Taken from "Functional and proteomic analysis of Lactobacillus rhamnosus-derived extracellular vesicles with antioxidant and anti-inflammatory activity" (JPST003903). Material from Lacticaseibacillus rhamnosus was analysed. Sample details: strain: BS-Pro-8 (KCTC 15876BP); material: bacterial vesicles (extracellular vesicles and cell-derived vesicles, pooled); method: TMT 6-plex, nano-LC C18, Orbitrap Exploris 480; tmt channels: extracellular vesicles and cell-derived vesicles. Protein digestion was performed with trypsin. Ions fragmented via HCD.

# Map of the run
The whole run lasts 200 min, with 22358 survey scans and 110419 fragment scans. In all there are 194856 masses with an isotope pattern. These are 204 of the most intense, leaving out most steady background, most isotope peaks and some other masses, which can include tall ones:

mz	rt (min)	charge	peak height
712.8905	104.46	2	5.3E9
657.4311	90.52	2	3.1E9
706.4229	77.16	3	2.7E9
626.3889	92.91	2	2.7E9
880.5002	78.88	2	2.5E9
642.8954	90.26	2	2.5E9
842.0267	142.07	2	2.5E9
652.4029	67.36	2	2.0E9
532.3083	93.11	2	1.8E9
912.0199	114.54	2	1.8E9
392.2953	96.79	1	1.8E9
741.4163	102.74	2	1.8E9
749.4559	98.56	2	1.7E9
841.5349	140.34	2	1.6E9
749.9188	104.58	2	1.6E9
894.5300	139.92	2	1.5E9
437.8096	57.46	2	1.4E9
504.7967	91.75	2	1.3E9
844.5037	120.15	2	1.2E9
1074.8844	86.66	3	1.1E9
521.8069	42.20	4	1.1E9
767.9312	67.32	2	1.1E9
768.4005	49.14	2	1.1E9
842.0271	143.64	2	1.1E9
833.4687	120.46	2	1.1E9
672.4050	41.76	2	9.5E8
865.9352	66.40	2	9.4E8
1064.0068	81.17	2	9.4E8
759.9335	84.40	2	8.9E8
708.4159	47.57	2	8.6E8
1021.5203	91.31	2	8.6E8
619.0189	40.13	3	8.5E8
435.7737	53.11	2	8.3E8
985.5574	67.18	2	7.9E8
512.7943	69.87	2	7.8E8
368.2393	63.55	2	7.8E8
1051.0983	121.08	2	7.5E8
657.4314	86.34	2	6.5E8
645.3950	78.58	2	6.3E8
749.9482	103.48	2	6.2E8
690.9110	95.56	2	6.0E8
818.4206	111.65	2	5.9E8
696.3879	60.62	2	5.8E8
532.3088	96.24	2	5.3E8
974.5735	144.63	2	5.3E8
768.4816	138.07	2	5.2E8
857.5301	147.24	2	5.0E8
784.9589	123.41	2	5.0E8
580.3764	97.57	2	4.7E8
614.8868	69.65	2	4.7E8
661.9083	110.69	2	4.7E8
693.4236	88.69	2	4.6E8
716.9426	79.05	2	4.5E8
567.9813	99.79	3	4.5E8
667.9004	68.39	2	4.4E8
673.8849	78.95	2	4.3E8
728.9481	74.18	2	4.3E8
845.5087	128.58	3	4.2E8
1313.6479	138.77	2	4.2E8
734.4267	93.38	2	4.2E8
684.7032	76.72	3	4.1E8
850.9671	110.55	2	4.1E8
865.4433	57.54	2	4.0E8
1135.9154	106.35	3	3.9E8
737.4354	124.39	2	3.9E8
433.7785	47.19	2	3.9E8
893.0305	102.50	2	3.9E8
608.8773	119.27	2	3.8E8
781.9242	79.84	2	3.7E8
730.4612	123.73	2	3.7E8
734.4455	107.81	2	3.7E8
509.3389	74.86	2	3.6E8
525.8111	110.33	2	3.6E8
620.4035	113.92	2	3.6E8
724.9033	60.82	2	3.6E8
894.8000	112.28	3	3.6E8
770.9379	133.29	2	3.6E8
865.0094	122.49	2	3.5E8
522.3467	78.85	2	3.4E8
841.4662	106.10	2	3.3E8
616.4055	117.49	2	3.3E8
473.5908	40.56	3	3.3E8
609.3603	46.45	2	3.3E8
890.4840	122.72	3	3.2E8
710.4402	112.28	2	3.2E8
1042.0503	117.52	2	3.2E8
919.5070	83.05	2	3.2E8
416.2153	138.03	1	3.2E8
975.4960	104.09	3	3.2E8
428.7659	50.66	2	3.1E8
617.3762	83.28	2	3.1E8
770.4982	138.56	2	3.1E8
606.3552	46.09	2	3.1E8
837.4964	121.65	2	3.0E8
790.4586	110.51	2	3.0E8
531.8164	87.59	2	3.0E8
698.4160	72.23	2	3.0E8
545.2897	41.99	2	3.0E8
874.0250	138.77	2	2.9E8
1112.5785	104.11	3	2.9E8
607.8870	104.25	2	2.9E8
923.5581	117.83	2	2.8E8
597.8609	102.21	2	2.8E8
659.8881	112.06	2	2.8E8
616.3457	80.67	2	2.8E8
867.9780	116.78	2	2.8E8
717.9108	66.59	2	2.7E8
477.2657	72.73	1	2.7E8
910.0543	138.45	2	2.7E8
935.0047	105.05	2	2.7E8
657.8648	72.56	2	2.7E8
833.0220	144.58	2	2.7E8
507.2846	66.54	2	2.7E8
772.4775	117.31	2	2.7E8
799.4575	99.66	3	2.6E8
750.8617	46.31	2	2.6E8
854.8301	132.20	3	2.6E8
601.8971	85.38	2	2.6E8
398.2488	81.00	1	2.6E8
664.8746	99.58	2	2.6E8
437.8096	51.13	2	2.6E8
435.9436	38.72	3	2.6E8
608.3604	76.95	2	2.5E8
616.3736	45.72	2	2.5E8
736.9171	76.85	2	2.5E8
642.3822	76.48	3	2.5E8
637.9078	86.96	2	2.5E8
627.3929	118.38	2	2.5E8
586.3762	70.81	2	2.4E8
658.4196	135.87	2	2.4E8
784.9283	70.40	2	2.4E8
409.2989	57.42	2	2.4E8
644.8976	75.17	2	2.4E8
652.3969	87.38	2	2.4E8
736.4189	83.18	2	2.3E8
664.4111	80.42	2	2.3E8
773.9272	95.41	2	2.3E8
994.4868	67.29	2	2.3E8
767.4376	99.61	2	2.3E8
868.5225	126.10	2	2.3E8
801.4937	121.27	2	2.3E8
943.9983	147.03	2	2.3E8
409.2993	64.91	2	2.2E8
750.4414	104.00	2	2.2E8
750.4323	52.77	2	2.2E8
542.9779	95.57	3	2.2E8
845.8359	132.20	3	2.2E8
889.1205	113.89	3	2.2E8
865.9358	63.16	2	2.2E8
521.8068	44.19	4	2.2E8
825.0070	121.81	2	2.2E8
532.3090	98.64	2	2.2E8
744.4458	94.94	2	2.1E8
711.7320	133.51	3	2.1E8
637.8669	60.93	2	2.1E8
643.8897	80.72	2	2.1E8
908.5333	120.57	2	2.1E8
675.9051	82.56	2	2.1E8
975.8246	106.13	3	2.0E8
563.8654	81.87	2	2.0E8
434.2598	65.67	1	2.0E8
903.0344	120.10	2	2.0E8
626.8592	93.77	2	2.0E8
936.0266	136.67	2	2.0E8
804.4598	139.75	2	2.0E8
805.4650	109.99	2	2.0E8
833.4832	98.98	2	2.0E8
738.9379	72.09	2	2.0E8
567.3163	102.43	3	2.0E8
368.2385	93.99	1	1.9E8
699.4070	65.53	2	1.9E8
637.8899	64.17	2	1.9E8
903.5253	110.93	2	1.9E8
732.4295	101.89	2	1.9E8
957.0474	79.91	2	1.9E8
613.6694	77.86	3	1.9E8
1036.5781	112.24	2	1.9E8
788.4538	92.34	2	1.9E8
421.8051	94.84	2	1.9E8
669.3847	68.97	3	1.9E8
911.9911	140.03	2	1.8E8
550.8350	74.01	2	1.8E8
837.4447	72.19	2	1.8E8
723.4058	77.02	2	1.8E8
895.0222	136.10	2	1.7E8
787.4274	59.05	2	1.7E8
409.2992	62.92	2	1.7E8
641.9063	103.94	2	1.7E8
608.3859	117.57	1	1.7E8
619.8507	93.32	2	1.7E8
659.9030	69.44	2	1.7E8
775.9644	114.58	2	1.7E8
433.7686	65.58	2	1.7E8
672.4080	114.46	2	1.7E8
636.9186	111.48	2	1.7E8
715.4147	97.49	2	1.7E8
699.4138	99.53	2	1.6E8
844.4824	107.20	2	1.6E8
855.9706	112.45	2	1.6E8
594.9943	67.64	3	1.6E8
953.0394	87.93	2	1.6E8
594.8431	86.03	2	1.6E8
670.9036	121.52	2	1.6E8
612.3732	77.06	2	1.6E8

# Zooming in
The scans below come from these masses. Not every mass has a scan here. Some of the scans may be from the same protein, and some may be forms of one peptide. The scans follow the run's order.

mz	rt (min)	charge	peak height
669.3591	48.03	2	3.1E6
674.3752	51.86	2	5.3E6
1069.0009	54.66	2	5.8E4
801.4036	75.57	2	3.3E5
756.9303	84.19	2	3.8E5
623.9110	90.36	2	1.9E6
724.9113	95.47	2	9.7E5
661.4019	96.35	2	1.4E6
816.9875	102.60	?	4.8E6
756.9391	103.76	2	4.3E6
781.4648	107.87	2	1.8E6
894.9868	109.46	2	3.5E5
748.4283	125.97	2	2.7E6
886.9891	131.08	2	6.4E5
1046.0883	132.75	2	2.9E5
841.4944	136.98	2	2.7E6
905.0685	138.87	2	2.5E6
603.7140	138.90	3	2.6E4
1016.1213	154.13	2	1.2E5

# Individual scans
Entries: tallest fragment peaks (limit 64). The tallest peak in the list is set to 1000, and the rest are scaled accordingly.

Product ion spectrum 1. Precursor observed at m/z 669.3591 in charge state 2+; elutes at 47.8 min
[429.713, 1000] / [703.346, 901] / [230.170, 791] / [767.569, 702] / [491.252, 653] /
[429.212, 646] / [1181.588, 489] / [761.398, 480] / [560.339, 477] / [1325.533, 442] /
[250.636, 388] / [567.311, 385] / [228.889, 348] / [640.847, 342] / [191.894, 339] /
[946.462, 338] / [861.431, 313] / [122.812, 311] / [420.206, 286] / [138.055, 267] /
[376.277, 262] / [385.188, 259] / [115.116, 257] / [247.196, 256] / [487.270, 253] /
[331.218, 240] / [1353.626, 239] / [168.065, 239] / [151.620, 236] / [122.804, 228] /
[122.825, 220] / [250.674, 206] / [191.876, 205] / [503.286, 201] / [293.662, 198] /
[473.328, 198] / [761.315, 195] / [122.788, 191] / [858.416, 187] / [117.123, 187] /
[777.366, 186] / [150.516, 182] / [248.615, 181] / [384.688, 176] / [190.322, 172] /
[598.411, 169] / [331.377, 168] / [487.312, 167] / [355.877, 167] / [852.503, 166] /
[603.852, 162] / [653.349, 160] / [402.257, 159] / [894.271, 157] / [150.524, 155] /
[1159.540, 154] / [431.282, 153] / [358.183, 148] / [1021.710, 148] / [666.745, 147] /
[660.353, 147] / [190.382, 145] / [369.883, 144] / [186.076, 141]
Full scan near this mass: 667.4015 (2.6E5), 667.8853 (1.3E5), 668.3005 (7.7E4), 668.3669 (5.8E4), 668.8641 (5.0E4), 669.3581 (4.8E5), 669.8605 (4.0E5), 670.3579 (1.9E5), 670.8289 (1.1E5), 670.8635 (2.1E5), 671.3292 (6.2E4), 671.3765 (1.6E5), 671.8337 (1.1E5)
Peak identities: none made
Plausible peptides: unidentified

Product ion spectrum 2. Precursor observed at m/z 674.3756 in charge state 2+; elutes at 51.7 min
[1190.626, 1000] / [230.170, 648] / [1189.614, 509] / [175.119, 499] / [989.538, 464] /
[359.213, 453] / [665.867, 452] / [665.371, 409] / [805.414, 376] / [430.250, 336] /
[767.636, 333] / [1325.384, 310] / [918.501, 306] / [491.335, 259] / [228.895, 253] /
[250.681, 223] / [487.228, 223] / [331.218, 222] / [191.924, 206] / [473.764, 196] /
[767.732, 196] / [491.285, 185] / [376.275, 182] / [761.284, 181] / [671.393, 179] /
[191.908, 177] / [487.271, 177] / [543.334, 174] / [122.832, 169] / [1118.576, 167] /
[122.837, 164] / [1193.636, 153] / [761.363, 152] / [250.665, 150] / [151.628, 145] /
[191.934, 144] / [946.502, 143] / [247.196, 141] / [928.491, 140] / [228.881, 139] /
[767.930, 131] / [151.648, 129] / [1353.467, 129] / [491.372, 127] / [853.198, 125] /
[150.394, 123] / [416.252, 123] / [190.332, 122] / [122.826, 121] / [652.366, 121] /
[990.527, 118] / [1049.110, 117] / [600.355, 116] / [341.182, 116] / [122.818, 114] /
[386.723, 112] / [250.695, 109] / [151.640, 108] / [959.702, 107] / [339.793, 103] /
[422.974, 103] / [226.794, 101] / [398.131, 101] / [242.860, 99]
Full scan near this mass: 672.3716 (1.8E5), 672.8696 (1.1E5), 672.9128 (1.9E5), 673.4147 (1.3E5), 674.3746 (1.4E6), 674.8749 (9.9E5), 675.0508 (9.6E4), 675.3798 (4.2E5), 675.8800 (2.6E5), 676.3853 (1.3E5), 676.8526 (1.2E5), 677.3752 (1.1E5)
Peak identities: y(1)+ 175.119, y(8)+ 805.414, y(9)+ 918.501, y(10)+ 989.538, b(1)+ 359.213, b(2)+ 430.250, b(3)+ 543.334, b(4)+ 600.355, b(5)+ 671.393, b(8)+ 946.502, b(8)-H2O+ 928.491, a(1)+ 331.218, parent-H2O++ 665.371, parent-NH3++ 665.867, cleaved tag 230.170
Plausible peptides:
#1 [TMT6plex]-EAIGATSSLNR, confident, 99%
Source protein: DUF3100 domain-containing protein (BWR10_00350, A0AAX0K657)

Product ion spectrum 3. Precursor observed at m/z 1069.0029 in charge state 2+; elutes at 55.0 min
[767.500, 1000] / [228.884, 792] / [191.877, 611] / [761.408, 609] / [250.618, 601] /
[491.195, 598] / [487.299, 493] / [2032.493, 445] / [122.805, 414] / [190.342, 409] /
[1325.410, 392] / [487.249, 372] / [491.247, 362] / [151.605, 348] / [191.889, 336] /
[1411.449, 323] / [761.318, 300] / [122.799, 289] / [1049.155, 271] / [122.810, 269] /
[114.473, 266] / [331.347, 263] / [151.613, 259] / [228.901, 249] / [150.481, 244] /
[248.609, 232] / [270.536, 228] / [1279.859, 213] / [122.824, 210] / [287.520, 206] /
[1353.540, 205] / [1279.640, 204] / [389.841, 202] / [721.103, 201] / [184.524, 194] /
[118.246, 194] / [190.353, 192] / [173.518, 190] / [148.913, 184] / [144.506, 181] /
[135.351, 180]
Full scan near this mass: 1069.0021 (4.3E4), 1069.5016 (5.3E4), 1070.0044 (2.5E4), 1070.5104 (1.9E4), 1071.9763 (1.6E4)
Peak identities: none made
Plausible peptides: unidentified

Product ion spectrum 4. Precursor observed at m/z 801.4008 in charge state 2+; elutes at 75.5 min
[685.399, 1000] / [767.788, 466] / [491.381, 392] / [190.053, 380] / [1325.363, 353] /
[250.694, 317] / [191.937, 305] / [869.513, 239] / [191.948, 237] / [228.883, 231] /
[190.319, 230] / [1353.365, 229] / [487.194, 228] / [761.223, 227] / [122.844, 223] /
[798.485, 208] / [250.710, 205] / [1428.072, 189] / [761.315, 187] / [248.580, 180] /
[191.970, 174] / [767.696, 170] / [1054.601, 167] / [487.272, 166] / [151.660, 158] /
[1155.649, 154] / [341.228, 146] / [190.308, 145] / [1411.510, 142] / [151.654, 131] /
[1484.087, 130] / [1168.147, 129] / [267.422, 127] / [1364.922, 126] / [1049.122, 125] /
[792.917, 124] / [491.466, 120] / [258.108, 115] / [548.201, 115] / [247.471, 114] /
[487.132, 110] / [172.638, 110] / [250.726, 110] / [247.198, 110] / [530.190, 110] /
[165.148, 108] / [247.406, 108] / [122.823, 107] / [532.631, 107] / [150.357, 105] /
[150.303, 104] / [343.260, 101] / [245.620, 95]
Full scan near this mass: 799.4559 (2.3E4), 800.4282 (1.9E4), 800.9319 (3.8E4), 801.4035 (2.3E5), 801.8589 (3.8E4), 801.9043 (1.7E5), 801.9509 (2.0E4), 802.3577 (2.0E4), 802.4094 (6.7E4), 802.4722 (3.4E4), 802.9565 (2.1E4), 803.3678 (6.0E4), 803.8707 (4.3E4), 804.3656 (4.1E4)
Peak identities: y(6)+ 685.399, y(7)+ 798.485, y(8)+ 869.513, y(10)+ 1054.601, y(11)+ 1155.649, b(1)+ 190.053, b(4)+ 548.201, b(4)-H2O+ 530.190
Plausible peptides:
#1 [Acetyl]-M[Oxidation]EQTGQALPATIQR, fairly confident, 90%
Source protein: PH domain-containing protein (BWR10_14010, A0A5P5ZF07)

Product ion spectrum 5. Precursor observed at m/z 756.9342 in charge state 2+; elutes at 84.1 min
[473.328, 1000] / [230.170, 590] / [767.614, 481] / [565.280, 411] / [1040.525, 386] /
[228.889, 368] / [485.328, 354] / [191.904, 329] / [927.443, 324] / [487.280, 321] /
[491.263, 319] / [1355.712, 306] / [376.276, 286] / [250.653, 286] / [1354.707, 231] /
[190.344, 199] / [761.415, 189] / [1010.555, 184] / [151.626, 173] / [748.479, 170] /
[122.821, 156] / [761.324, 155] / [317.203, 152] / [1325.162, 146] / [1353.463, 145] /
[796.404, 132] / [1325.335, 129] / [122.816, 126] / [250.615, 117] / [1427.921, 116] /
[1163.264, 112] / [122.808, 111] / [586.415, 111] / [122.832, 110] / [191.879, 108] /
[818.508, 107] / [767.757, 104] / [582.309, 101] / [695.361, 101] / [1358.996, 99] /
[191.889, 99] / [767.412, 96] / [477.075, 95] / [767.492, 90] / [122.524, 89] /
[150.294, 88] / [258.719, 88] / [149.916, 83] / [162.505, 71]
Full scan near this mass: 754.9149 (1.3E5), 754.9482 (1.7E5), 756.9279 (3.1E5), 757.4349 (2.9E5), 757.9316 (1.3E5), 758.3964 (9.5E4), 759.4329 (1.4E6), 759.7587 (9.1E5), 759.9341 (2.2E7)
Peak identities: y(1)+ 376.276, y(2)+ 473.328, y(3)+ 586.415, y(5)+ 818.508, b(1)+ 317.203, b(4)+ 695.361, b(5)+ 796.404, b(6)+ 927.443, b(7)+ 1040.525, cleaved tag 230.170
Plausible peptides:
#1 [TMT6plex]-SSYQTMIPK[TMT6plex], fairly confident, 90%
Source protein: HAD family phosphatase (HWN39_07715, A0A7Y7UJH1)

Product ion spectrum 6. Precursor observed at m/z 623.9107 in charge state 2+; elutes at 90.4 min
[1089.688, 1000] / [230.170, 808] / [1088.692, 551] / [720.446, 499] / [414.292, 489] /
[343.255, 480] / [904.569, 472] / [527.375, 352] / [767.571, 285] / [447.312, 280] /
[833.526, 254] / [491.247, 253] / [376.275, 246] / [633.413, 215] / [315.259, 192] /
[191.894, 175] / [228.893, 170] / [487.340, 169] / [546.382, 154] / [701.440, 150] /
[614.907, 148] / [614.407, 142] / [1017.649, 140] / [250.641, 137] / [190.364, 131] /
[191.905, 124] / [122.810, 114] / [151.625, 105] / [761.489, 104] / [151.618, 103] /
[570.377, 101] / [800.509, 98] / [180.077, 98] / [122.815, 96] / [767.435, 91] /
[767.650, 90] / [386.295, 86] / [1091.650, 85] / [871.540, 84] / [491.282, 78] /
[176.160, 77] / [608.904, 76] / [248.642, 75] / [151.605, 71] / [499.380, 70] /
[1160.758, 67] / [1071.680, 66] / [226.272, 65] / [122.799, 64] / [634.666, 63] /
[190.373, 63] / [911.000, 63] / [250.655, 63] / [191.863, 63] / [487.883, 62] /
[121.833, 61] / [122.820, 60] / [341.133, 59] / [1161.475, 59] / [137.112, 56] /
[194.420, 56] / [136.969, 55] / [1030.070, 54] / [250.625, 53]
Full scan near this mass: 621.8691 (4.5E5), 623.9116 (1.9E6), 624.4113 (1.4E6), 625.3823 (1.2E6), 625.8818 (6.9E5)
Peak identities: y(1)+ 376.275, y(2)+ 447.312, y(3)+ 546.382, y(4)+ 633.413, y(5)+ 720.446, y(6)+ 833.526, y(7)+ 904.569, b(1)+ 343.255, b(2)+ 414.292, b(3)+ 527.375, b(4)+ 614.407, b(5)+ 701.440, b(6)+ 800.509, b(7)+ 871.540, a(1)+ 315.259, a(2)+ 386.295, a(3)+ 499.380, parent-H2O++ 614.907, cleaved tag 230.170
Plausible peptides:
#1 [TMT6plex]-LAISSVAK[TMT6plex], confident, 99%
Source protein: PTS mannose/fructose/sorbose transporter subunit IIB (CYJ91_07150, A0AAP8J0Y1)

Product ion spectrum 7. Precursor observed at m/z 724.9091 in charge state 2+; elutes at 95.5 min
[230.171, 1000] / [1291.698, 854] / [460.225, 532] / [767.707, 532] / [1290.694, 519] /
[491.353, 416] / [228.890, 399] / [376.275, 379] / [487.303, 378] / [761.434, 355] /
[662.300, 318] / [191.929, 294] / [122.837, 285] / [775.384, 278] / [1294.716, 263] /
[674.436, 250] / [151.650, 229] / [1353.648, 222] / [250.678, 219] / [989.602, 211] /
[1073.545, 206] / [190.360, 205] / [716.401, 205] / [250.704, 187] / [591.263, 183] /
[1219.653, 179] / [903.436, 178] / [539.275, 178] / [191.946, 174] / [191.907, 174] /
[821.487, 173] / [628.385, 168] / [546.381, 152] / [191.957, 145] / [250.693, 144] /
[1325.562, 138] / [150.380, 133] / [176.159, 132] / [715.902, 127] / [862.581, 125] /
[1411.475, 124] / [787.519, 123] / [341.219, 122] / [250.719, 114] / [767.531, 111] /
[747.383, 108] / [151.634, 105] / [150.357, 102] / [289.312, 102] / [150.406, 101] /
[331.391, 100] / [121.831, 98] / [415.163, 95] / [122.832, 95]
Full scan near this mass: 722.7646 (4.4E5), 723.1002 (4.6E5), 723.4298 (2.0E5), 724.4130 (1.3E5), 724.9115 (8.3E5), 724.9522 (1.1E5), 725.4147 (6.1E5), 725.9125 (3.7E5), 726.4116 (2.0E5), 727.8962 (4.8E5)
Peak identities: y(1)+ 376.275, y(3)+ 546.381, y(4)+ 674.436, y(5)+ 787.519, y(7)+ 989.602, b(2)+ 460.225, b(3)+ 591.263, b(4)+ 662.300, b(5)+ 775.384, b(6)+ 903.436, b(8)+ 1073.545, parent-H2O++ 715.902, parent-NH3++ 716.401, cleaved tag 230.171
Plausible peptides:
#1 [TMT6plex]-DDMAIQGLK[TMT6plex], fairly confident, 90%
Source protein: PTS mannose/fructose/sorbose transporter subunit IIB (CYJ91_07150, A0AAP8J0Y1)

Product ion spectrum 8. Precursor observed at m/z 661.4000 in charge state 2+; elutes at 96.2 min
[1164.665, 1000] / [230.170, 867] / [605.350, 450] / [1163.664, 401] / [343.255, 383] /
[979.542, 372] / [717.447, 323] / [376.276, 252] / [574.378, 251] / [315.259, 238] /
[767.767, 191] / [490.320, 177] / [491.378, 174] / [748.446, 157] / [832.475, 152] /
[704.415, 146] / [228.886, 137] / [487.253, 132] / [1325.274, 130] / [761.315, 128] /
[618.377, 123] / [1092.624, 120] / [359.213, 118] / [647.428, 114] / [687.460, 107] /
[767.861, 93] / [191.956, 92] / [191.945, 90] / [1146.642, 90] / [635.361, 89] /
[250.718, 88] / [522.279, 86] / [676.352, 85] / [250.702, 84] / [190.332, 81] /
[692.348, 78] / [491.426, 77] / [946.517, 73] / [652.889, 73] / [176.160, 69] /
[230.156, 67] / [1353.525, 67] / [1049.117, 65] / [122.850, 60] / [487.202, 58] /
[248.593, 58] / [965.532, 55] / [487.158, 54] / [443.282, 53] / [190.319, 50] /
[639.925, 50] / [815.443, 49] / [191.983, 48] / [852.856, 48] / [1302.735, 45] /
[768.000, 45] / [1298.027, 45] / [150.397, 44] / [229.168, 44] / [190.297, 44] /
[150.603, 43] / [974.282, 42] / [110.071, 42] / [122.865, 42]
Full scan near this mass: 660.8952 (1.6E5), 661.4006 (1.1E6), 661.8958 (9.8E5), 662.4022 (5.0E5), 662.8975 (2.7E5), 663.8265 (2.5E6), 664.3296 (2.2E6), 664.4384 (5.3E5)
Peak identities: y(1)+ 376.276, y(3)+ 618.377, y(4)+ 717.447, y(6)+ 979.542, b(1)+ 343.255, b(2)+ 490.320, b(3)+ 605.350, b(4)+ 704.415, b(5)+ 832.475, b(6)+ 946.517, b(5)-NH3+ 815.443, a(1)+ 315.259, parent-NH3++ 652.889, cleaved tag 230.170
Plausible peptides:
#1 [TMT6plex]-IFDVQNK[TMT6plex], confident, 99%
Source protein: DNA-binding protein (BWR10_03970, A0AAX0K4T1)

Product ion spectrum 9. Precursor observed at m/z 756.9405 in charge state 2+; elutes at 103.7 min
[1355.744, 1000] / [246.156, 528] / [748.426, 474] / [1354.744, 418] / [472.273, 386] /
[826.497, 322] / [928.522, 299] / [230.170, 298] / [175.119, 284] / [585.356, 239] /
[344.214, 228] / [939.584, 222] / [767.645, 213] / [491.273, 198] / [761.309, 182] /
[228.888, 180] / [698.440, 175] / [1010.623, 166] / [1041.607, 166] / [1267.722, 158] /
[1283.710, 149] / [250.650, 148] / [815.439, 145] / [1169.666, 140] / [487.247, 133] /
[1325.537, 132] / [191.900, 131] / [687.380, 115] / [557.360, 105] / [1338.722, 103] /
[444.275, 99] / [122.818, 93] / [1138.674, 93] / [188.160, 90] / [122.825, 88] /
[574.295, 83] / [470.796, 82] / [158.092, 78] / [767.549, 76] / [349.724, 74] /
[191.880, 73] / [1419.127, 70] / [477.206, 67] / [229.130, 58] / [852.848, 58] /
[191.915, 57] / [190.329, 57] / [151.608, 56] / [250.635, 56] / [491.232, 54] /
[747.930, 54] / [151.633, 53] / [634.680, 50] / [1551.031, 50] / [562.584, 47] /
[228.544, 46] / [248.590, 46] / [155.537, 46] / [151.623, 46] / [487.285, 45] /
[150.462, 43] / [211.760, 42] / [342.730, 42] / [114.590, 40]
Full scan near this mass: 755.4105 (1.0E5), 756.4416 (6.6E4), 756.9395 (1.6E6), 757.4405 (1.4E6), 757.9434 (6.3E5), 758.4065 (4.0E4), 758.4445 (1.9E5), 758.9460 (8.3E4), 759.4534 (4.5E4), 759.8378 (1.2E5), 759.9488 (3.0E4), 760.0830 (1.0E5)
Peak identities: y(1)+ 175.119, y(2)+ 246.156, y(5)+ 574.295, y(6)+ 687.380, y(7)+ 815.439, y(8)+ 928.522, y(9)+ 1041.607, y(10)+ 1169.666, b(1)+ 344.214, b(2)+ 472.273, b(3)+ 585.356, b(4)+ 698.440, b(5)+ 826.497, b(6)+ 939.584, b(7)+ 1010.623, b(8)+ 1138.674, b(9)+ 1267.722, y(1)-NH3+ 158.092, y(2)-NH3+ 229.130, a(2)+ 444.275, a(3)+ 557.360, parent-H2O++ 747.930, parent-NH3++ 748.426, cleaved tag 230.170
Plausible peptides:
#1 [TMT6plex]-NQILQLAQEAR, confident, 99%
Source protein: PH domain-containing protein (BWR10_14010, A0A5P5ZF07)

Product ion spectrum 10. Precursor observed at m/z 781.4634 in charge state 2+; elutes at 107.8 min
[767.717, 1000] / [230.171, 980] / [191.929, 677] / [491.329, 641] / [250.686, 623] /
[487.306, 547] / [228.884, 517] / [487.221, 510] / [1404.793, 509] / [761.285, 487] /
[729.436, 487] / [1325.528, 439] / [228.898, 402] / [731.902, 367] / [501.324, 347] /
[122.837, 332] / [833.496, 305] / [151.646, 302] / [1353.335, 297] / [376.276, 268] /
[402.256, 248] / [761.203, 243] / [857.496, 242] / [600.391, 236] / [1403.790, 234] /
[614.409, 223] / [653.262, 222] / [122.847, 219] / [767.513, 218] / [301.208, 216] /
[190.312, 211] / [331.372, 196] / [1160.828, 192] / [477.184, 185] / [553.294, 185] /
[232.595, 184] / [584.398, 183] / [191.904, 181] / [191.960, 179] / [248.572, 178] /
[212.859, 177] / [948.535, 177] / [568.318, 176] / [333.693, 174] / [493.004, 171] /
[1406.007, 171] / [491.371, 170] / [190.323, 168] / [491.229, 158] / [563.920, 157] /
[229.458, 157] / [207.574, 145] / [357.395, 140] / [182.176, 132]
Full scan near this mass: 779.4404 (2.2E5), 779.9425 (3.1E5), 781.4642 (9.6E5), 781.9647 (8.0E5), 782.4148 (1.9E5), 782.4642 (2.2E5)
Peak identities: y(1)+ 376.276, y(5)+ 833.496, b(1)+ 301.208, b(2)+ 402.256, b(3)+ 501.324, b(4)+ 614.409, b(5)+ 729.436, b(6)+ 857.496, cleaved tag 230.171
Plausible peptides:
#1 [TMT6plex]-ATVLDQIESK[TMT6plex], confident, 99%
Source protein: Deoxynucleoside kinase (E6L36_08615, A0A508Z3F5)

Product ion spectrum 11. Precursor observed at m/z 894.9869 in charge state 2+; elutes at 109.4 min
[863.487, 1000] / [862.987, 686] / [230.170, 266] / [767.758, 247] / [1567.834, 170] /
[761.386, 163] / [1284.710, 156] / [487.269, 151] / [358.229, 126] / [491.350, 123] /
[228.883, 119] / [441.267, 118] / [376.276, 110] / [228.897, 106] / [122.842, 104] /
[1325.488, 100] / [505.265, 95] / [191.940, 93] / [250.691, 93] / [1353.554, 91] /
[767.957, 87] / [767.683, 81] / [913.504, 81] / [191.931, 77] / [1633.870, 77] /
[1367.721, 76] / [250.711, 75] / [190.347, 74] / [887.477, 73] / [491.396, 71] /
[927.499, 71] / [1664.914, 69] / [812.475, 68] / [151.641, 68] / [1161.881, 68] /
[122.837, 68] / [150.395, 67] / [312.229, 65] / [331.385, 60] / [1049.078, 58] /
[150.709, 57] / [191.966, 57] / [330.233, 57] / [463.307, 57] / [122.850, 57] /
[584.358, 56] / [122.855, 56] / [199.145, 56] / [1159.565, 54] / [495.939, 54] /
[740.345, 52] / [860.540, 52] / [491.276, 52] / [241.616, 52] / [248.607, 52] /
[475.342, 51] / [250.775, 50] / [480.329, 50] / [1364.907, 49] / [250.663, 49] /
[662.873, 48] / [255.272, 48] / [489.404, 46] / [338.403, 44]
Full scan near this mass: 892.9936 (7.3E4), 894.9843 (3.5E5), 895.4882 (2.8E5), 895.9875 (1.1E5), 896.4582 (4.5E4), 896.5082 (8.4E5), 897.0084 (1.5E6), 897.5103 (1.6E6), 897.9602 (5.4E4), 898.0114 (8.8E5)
Peak identities: y(1)+ 376.276, y(2)+ 463.307, y(5)+ 812.475, y(6)+ 927.499, y(9)+ 1284.710, b(1)+ 358.229, b(2)+ 505.265, b(2)-CH4SO+ 441.267, b(6)-CH4SO+ 913.504, a(1)+ 330.233, parent-CH4SO++ 862.987, cleaved tag 230.170, parent-CH4SO++ M+1 863.487
Plausible peptides:
#1 [TMT6plex]-QM[Oxidation]PFIDTTFSK[TMT6plex], fairly confident, 90%
Source protein: HAD family phosphatase (HWN39_07715, A0A7Y7UJH1)

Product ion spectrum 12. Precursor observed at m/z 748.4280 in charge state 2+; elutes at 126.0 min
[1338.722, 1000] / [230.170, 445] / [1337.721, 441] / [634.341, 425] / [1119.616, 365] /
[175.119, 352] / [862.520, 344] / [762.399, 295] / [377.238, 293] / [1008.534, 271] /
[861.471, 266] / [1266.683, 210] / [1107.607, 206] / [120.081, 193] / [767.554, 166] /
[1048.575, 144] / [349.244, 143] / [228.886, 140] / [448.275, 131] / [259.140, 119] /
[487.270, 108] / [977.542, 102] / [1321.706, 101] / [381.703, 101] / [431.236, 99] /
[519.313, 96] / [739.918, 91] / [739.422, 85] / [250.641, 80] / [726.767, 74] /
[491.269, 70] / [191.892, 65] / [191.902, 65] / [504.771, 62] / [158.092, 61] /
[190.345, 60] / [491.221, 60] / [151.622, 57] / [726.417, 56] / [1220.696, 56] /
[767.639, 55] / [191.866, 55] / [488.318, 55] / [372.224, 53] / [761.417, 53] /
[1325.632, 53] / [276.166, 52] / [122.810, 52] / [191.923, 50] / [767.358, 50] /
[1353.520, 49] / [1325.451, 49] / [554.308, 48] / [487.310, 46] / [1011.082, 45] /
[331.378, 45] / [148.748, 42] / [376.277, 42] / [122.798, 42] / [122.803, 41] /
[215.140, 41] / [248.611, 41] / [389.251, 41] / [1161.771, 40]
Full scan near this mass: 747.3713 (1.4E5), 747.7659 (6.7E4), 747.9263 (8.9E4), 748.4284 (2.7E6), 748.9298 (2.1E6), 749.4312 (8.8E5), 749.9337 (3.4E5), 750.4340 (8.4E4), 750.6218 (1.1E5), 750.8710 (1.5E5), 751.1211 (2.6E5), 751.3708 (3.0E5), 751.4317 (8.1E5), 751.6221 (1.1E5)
Peak identities: y(1)+ 175.119, y(2)+ 276.166, y(3)+ 389.251, y(4)+ 488.318, y(7)+ 862.520, y(8)+ 977.542, y(9)+ 1048.575, y(10)+ 1119.616, b(1)+ 377.238, b(2)+ 448.275, b(3)+ 519.313, b(4)+ 634.341, b(5)+ 762.399, b(6)+ 861.471, b(7)+ 1008.534, b(8)+ 1107.607, b(9)+ 1220.696, y(1)-NH3+ 158.092, y(2)-NH3+ 259.140, y(3)-NH3+ 372.224, a(1)+ 349.244, parent-H2O++ 739.422, parent-NH3++ 739.918, internal IT 215.140, immonium F 120.081, cleaved tag 230.170
Plausible peptides:
#1 [TMT6plex]-FAADQVFVITR, confident, 99%
Source protein: PTS mannose/fructose/sorbose transporter subunit IIB (CYJ91_07150, A0AAP8J0Y1)

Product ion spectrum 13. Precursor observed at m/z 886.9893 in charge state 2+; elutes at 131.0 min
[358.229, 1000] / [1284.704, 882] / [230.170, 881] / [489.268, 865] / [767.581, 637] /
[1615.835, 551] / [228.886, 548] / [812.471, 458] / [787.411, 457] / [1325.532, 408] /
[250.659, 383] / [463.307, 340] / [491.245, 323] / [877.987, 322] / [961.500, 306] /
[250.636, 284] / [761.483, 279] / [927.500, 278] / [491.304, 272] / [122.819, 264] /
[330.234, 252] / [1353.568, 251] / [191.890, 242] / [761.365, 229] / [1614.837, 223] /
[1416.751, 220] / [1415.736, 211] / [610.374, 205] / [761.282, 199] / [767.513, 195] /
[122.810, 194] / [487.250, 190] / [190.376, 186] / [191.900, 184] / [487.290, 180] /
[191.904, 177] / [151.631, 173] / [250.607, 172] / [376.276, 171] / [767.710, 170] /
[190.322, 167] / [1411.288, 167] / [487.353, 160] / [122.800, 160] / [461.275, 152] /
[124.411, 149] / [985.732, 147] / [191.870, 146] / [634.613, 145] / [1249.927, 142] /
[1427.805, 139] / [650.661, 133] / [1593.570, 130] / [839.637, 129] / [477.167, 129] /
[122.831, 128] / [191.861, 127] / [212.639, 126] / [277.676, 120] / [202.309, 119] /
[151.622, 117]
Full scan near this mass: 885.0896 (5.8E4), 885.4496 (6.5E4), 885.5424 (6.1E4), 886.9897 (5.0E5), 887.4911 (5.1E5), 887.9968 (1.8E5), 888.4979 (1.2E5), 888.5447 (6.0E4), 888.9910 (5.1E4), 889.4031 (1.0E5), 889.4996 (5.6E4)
Relative to scan 11, the neutral mass is about 16.00 Da lighter. The peaks in common include scan 11's b(1)+, y(1)+, y(2)+, y(5)+, y(6)+ and y(9)+. Moved by the same mass: that scan's b(2)+ to 489.268.
Peak identities: y(1)+ 376.276, y(2)+ 463.307, y(3)+ 610.374, y(5)+ 812.471, y(6)+ 927.500, y(9)+ 1284.704, y(10)+ 1415.736, b(1)+ 358.229, b(2)+ 489.268, b(6)+ 961.500, a(1)+ 330.234, a(2)+ 461.275, parent-H2O++ 877.987, cleaved tag 230.170, y(10)+ M+1 1416.751
Plausible peptides:
#1 [TMT6plex]-QMPFIDTTFSK[TMT6plex], confident, 99%
Source protein: HAD family phosphatase (HWN39_07715, A0A7Y7UJH1)

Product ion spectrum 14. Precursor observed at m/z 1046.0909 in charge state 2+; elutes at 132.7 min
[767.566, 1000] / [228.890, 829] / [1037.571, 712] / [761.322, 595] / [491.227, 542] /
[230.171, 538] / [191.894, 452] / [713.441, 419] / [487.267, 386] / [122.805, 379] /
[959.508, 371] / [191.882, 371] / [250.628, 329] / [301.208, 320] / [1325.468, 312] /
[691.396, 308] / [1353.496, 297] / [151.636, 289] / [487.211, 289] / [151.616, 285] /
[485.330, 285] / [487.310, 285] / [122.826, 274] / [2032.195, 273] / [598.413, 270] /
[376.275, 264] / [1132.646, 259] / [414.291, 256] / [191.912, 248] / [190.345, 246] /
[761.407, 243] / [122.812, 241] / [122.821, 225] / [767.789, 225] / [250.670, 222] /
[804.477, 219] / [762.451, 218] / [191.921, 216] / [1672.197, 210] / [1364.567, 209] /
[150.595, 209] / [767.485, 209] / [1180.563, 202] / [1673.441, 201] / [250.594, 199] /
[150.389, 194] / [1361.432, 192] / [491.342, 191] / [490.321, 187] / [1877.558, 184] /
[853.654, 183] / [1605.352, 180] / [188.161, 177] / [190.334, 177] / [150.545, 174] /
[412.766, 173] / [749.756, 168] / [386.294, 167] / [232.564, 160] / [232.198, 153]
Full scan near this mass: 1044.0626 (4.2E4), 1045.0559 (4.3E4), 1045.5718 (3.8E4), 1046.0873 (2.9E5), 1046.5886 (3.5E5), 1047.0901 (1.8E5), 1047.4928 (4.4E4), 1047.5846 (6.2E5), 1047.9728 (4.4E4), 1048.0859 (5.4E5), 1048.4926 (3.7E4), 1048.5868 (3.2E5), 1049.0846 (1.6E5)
Peak identities: y(1)+ 376.275, y(2)+ 490.321, y(4)+ 691.396, y(5)+ 804.477, y(8)+ 1132.646, b(1)+ 301.208, b(2)+ 414.291, b(3)+ 485.330, b(4)+ 598.413, b(5)+ 713.441, b(7)+ 959.508, a(2)+ 386.294, parent-NH3++ 1037.571, cleaved tag 230.171
Plausible peptides:
#1 [TMT6plex]-AIALDMDNTLLNSNK[TMT6plex], fairly confident, 90%
Source protein: HAD family phosphatase (HWN39_07715, A0A7Y7UJH1)

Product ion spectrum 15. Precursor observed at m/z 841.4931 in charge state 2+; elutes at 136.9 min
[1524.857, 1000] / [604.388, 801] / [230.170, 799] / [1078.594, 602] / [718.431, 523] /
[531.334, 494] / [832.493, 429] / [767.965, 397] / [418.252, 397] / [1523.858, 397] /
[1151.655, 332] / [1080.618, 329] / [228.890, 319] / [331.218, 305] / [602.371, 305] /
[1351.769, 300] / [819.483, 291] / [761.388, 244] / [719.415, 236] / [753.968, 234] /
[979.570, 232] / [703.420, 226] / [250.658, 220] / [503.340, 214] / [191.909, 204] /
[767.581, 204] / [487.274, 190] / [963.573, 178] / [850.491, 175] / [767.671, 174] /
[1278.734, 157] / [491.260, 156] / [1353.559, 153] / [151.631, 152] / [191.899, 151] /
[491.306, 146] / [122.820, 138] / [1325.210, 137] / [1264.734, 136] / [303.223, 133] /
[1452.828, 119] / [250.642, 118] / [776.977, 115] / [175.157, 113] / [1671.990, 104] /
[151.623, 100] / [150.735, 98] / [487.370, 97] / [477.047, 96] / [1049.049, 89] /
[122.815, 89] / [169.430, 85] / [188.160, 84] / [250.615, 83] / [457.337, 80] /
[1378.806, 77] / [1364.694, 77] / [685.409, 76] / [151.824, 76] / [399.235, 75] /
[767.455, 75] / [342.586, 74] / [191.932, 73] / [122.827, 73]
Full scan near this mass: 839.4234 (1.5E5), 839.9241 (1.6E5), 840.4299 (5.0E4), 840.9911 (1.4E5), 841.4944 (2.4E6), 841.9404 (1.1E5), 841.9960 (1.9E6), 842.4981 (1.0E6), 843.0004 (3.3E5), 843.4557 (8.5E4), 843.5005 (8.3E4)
Peak identities: y(3)+ 604.388, y(4)+ 719.415, y(5)+ 832.493, y(6)+ 979.570, y(7)+ 1080.618, y(8)+ 1151.655, y(9)+ 1264.734, y(10)+ 1351.769, b(1)+ 331.218, b(2)+ 418.252, b(3)+ 531.334, b(4)+ 602.371, b(5)+ 703.420, b(6)+ 850.491, b(7)+ 963.573, b(8)+ 1078.594, b(9)++ 718.431, b(10)++ 767.965, b(5)-H2O+ 685.409, a(1)+ 303.223, a(3)+ 503.340, internal K[TMT6plex]V 457.337, cleaved tag 230.170
Plausible peptides:
#1 [TMT6plex]-TSIATFIDK[TMT6plex]VE, confident, 99%
Source protein: PTS mannose/fructose/sorbose transporter subunit IIB (CYJ91_07150, A0AAP8J0Y1)

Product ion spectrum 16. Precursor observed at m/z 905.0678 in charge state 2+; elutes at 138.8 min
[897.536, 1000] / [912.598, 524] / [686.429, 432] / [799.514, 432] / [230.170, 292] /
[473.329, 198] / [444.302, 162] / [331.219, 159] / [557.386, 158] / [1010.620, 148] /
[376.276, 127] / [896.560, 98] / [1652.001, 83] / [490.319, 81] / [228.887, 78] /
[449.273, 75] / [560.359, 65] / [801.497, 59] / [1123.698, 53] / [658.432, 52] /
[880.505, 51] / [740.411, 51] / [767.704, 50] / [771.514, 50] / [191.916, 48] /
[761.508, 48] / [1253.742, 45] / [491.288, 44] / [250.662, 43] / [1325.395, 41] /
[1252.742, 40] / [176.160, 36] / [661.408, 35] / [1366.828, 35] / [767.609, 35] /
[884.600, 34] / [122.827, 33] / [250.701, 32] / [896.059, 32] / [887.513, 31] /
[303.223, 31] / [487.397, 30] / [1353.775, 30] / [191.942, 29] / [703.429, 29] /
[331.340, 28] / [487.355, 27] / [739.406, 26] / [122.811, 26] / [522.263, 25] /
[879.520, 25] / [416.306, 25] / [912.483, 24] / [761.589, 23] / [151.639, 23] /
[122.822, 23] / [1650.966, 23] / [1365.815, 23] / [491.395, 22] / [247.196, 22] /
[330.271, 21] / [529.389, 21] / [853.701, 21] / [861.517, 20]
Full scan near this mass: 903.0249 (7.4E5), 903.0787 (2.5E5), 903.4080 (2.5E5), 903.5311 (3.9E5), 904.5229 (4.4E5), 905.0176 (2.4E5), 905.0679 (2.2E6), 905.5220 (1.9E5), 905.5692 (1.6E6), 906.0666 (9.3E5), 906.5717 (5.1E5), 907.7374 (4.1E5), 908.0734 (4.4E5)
Peak identities: y(1)+ 376.276, y(2)+ 490.319, y(4)+ 703.429, y(6)+ 897.536, y(6)++ 449.273, y(7)+ 1010.620, y(8)+ 1123.698, y(9)+ 1252.742, b(1)+ 331.219, b(2)+ 444.302, b(3)+ 557.386, b(4)+ 686.429, b(5)+ 799.514, b(6)+ 912.598, y(6)-NH3+ 880.505, a(1)+ 303.223, a(2)+ 416.306, a(3)+ 529.389, a(4)+ 658.432, a(5)+ 771.514, a(6)+ 884.600, parent-H2O++ 896.059, parent-NH3++ 896.560, cleaved tag 230.170, y(9)+ M+1 1253.742
Plausible peptides:
#1 [TMT6plex]-TLLEILPPNVNK[TMT6plex], confident, 99%
Source protein: HAD family phosphatase (HWN39_07715, A0A7Y7UJH1)

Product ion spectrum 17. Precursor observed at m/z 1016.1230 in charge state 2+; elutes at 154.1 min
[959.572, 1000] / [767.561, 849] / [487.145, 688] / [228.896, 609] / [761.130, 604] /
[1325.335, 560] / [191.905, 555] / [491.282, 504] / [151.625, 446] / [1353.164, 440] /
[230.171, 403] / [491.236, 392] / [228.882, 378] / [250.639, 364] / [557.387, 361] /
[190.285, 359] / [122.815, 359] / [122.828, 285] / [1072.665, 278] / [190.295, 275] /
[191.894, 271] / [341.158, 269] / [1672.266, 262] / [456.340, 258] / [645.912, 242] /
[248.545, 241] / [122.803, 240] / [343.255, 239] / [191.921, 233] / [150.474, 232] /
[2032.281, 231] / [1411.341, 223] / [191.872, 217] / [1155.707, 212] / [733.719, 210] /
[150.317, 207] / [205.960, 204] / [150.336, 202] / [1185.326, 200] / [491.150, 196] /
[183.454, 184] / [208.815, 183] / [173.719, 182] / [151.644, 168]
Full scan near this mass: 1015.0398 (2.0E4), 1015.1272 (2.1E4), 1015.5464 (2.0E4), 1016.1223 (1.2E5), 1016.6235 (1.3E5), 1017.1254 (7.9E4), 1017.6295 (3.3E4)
Peak identities: y(6)+ 959.572, y(8)+ 1155.707, b(1)+ 343.255, b(2)+ 456.340, b(3)+ 557.387, b(8)+ 1072.665, cleaved tag 230.171
Plausible peptides:
#1 [TMT6plex]-LLTFTAPVPPIFEK[TMT6plex], tentative, 55%
Source protein: Pseudouridine synthase (CYJ91_01965, A0AAP8LWU2), if the peptide is right

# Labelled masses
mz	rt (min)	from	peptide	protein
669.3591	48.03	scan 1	unknown	-
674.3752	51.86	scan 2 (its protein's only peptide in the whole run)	[TMT6plex]-EAIGATSSLNR	DUF3100 domain-containing protein (A0AAX0K657) (rests on one peptide)
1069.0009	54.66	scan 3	unknown	-
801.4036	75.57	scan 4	[Acetyl]-M[Oxidation]EQTGQALPATIQR	PH domain-containing protein (A0A5P5ZF07)
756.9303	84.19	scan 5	[TMT6plex]-SSYQTMIPK[TMT6plex]	HAD family phosphatase (A0A7Y7UJH1)
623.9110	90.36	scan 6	[TMT6plex]-LAISSVAK[TMT6plex]	PTS mannose/fructose/sorbose transporter subunit IIB (A0AAP8J0Y1)
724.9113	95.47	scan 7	[TMT6plex]-DDMAIQGLK[TMT6plex]	PTS mannose/fructose/sorbose transporter subunit IIB (A0AAP8J0Y1)
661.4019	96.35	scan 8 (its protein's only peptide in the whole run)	[TMT6plex]-IFDVQNK[TMT6plex]	DNA-binding protein (A0AAX0K4T1) (rests on one peptide)
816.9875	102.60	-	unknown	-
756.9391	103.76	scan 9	[TMT6plex]-NQILQLAQEAR	PH domain-containing protein (A0A5P5ZF07)
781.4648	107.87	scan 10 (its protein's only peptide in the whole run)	[TMT6plex]-ATVLDQIESK[TMT6plex]	Deoxynucleoside kinase (A0A508Z3F5) (rests on one peptide)
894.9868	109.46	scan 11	[TMT6plex]-QM[Oxidation]PFIDTTFSK[TMT6plex]	HAD family phosphatase (A0A7Y7UJH1)
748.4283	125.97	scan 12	[TMT6plex]-FAADQVFVITR	PTS mannose/fructose/sorbose transporter subunit IIB (A0AAP8J0Y1)
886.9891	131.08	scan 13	[TMT6plex]-QMPFIDTTFSK[TMT6plex]	HAD family phosphatase (A0A7Y7UJH1)
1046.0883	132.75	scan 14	[TMT6plex]-AIALDMDNTLLNSNK[TMT6plex]	HAD family phosphatase (A0A7Y7UJH1)
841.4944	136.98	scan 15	[TMT6plex]-TSIATFIDK[TMT6plex]VE	PTS mannose/fructose/sorbose transporter subunit IIB (A0AAP8J0Y1)
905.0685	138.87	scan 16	[TMT6plex]-TLLEILPPNVNK[TMT6plex]	HAD family phosphatase (A0A7Y7UJH1)
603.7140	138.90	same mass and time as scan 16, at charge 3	[TMT6plex]-TLLEILPPNVNK[TMT6plex]	HAD family phosphatase (A0A7Y7UJH1)
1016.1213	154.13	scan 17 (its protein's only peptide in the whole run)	[TMT6plex]-LLTFTAPVPPIFEK[TMT6plex] (uncertain)	Pseudouridine synthase (A0AAP8LWU2), if the peptide is right (rests on one peptide)

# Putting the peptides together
- Scans 4 and 9: 2 peptides of PH domain-containing protein (BWR10_14010, A0A5P5ZF07). These scans cover residues 1-14 and 144-154 of its 156 residues.
- Scans 5, 11, 13, 14 and 16: 4 peptides of HAD family phosphatase (HWN39_07715, A0A7Y7UJH1). These scans cover residues 4-18, 123-142 and 182-193 of its 273 residues.
- Scans 6, 7, 12 and 15: 4 peptides of PTS mannose/fructose/sorbose transporter subunit IIB (CYJ91_07150, A0AAP8J0Y1). These scans cover residues 40-48, 57-64, 74-84 and 151-161 of its 161 residues.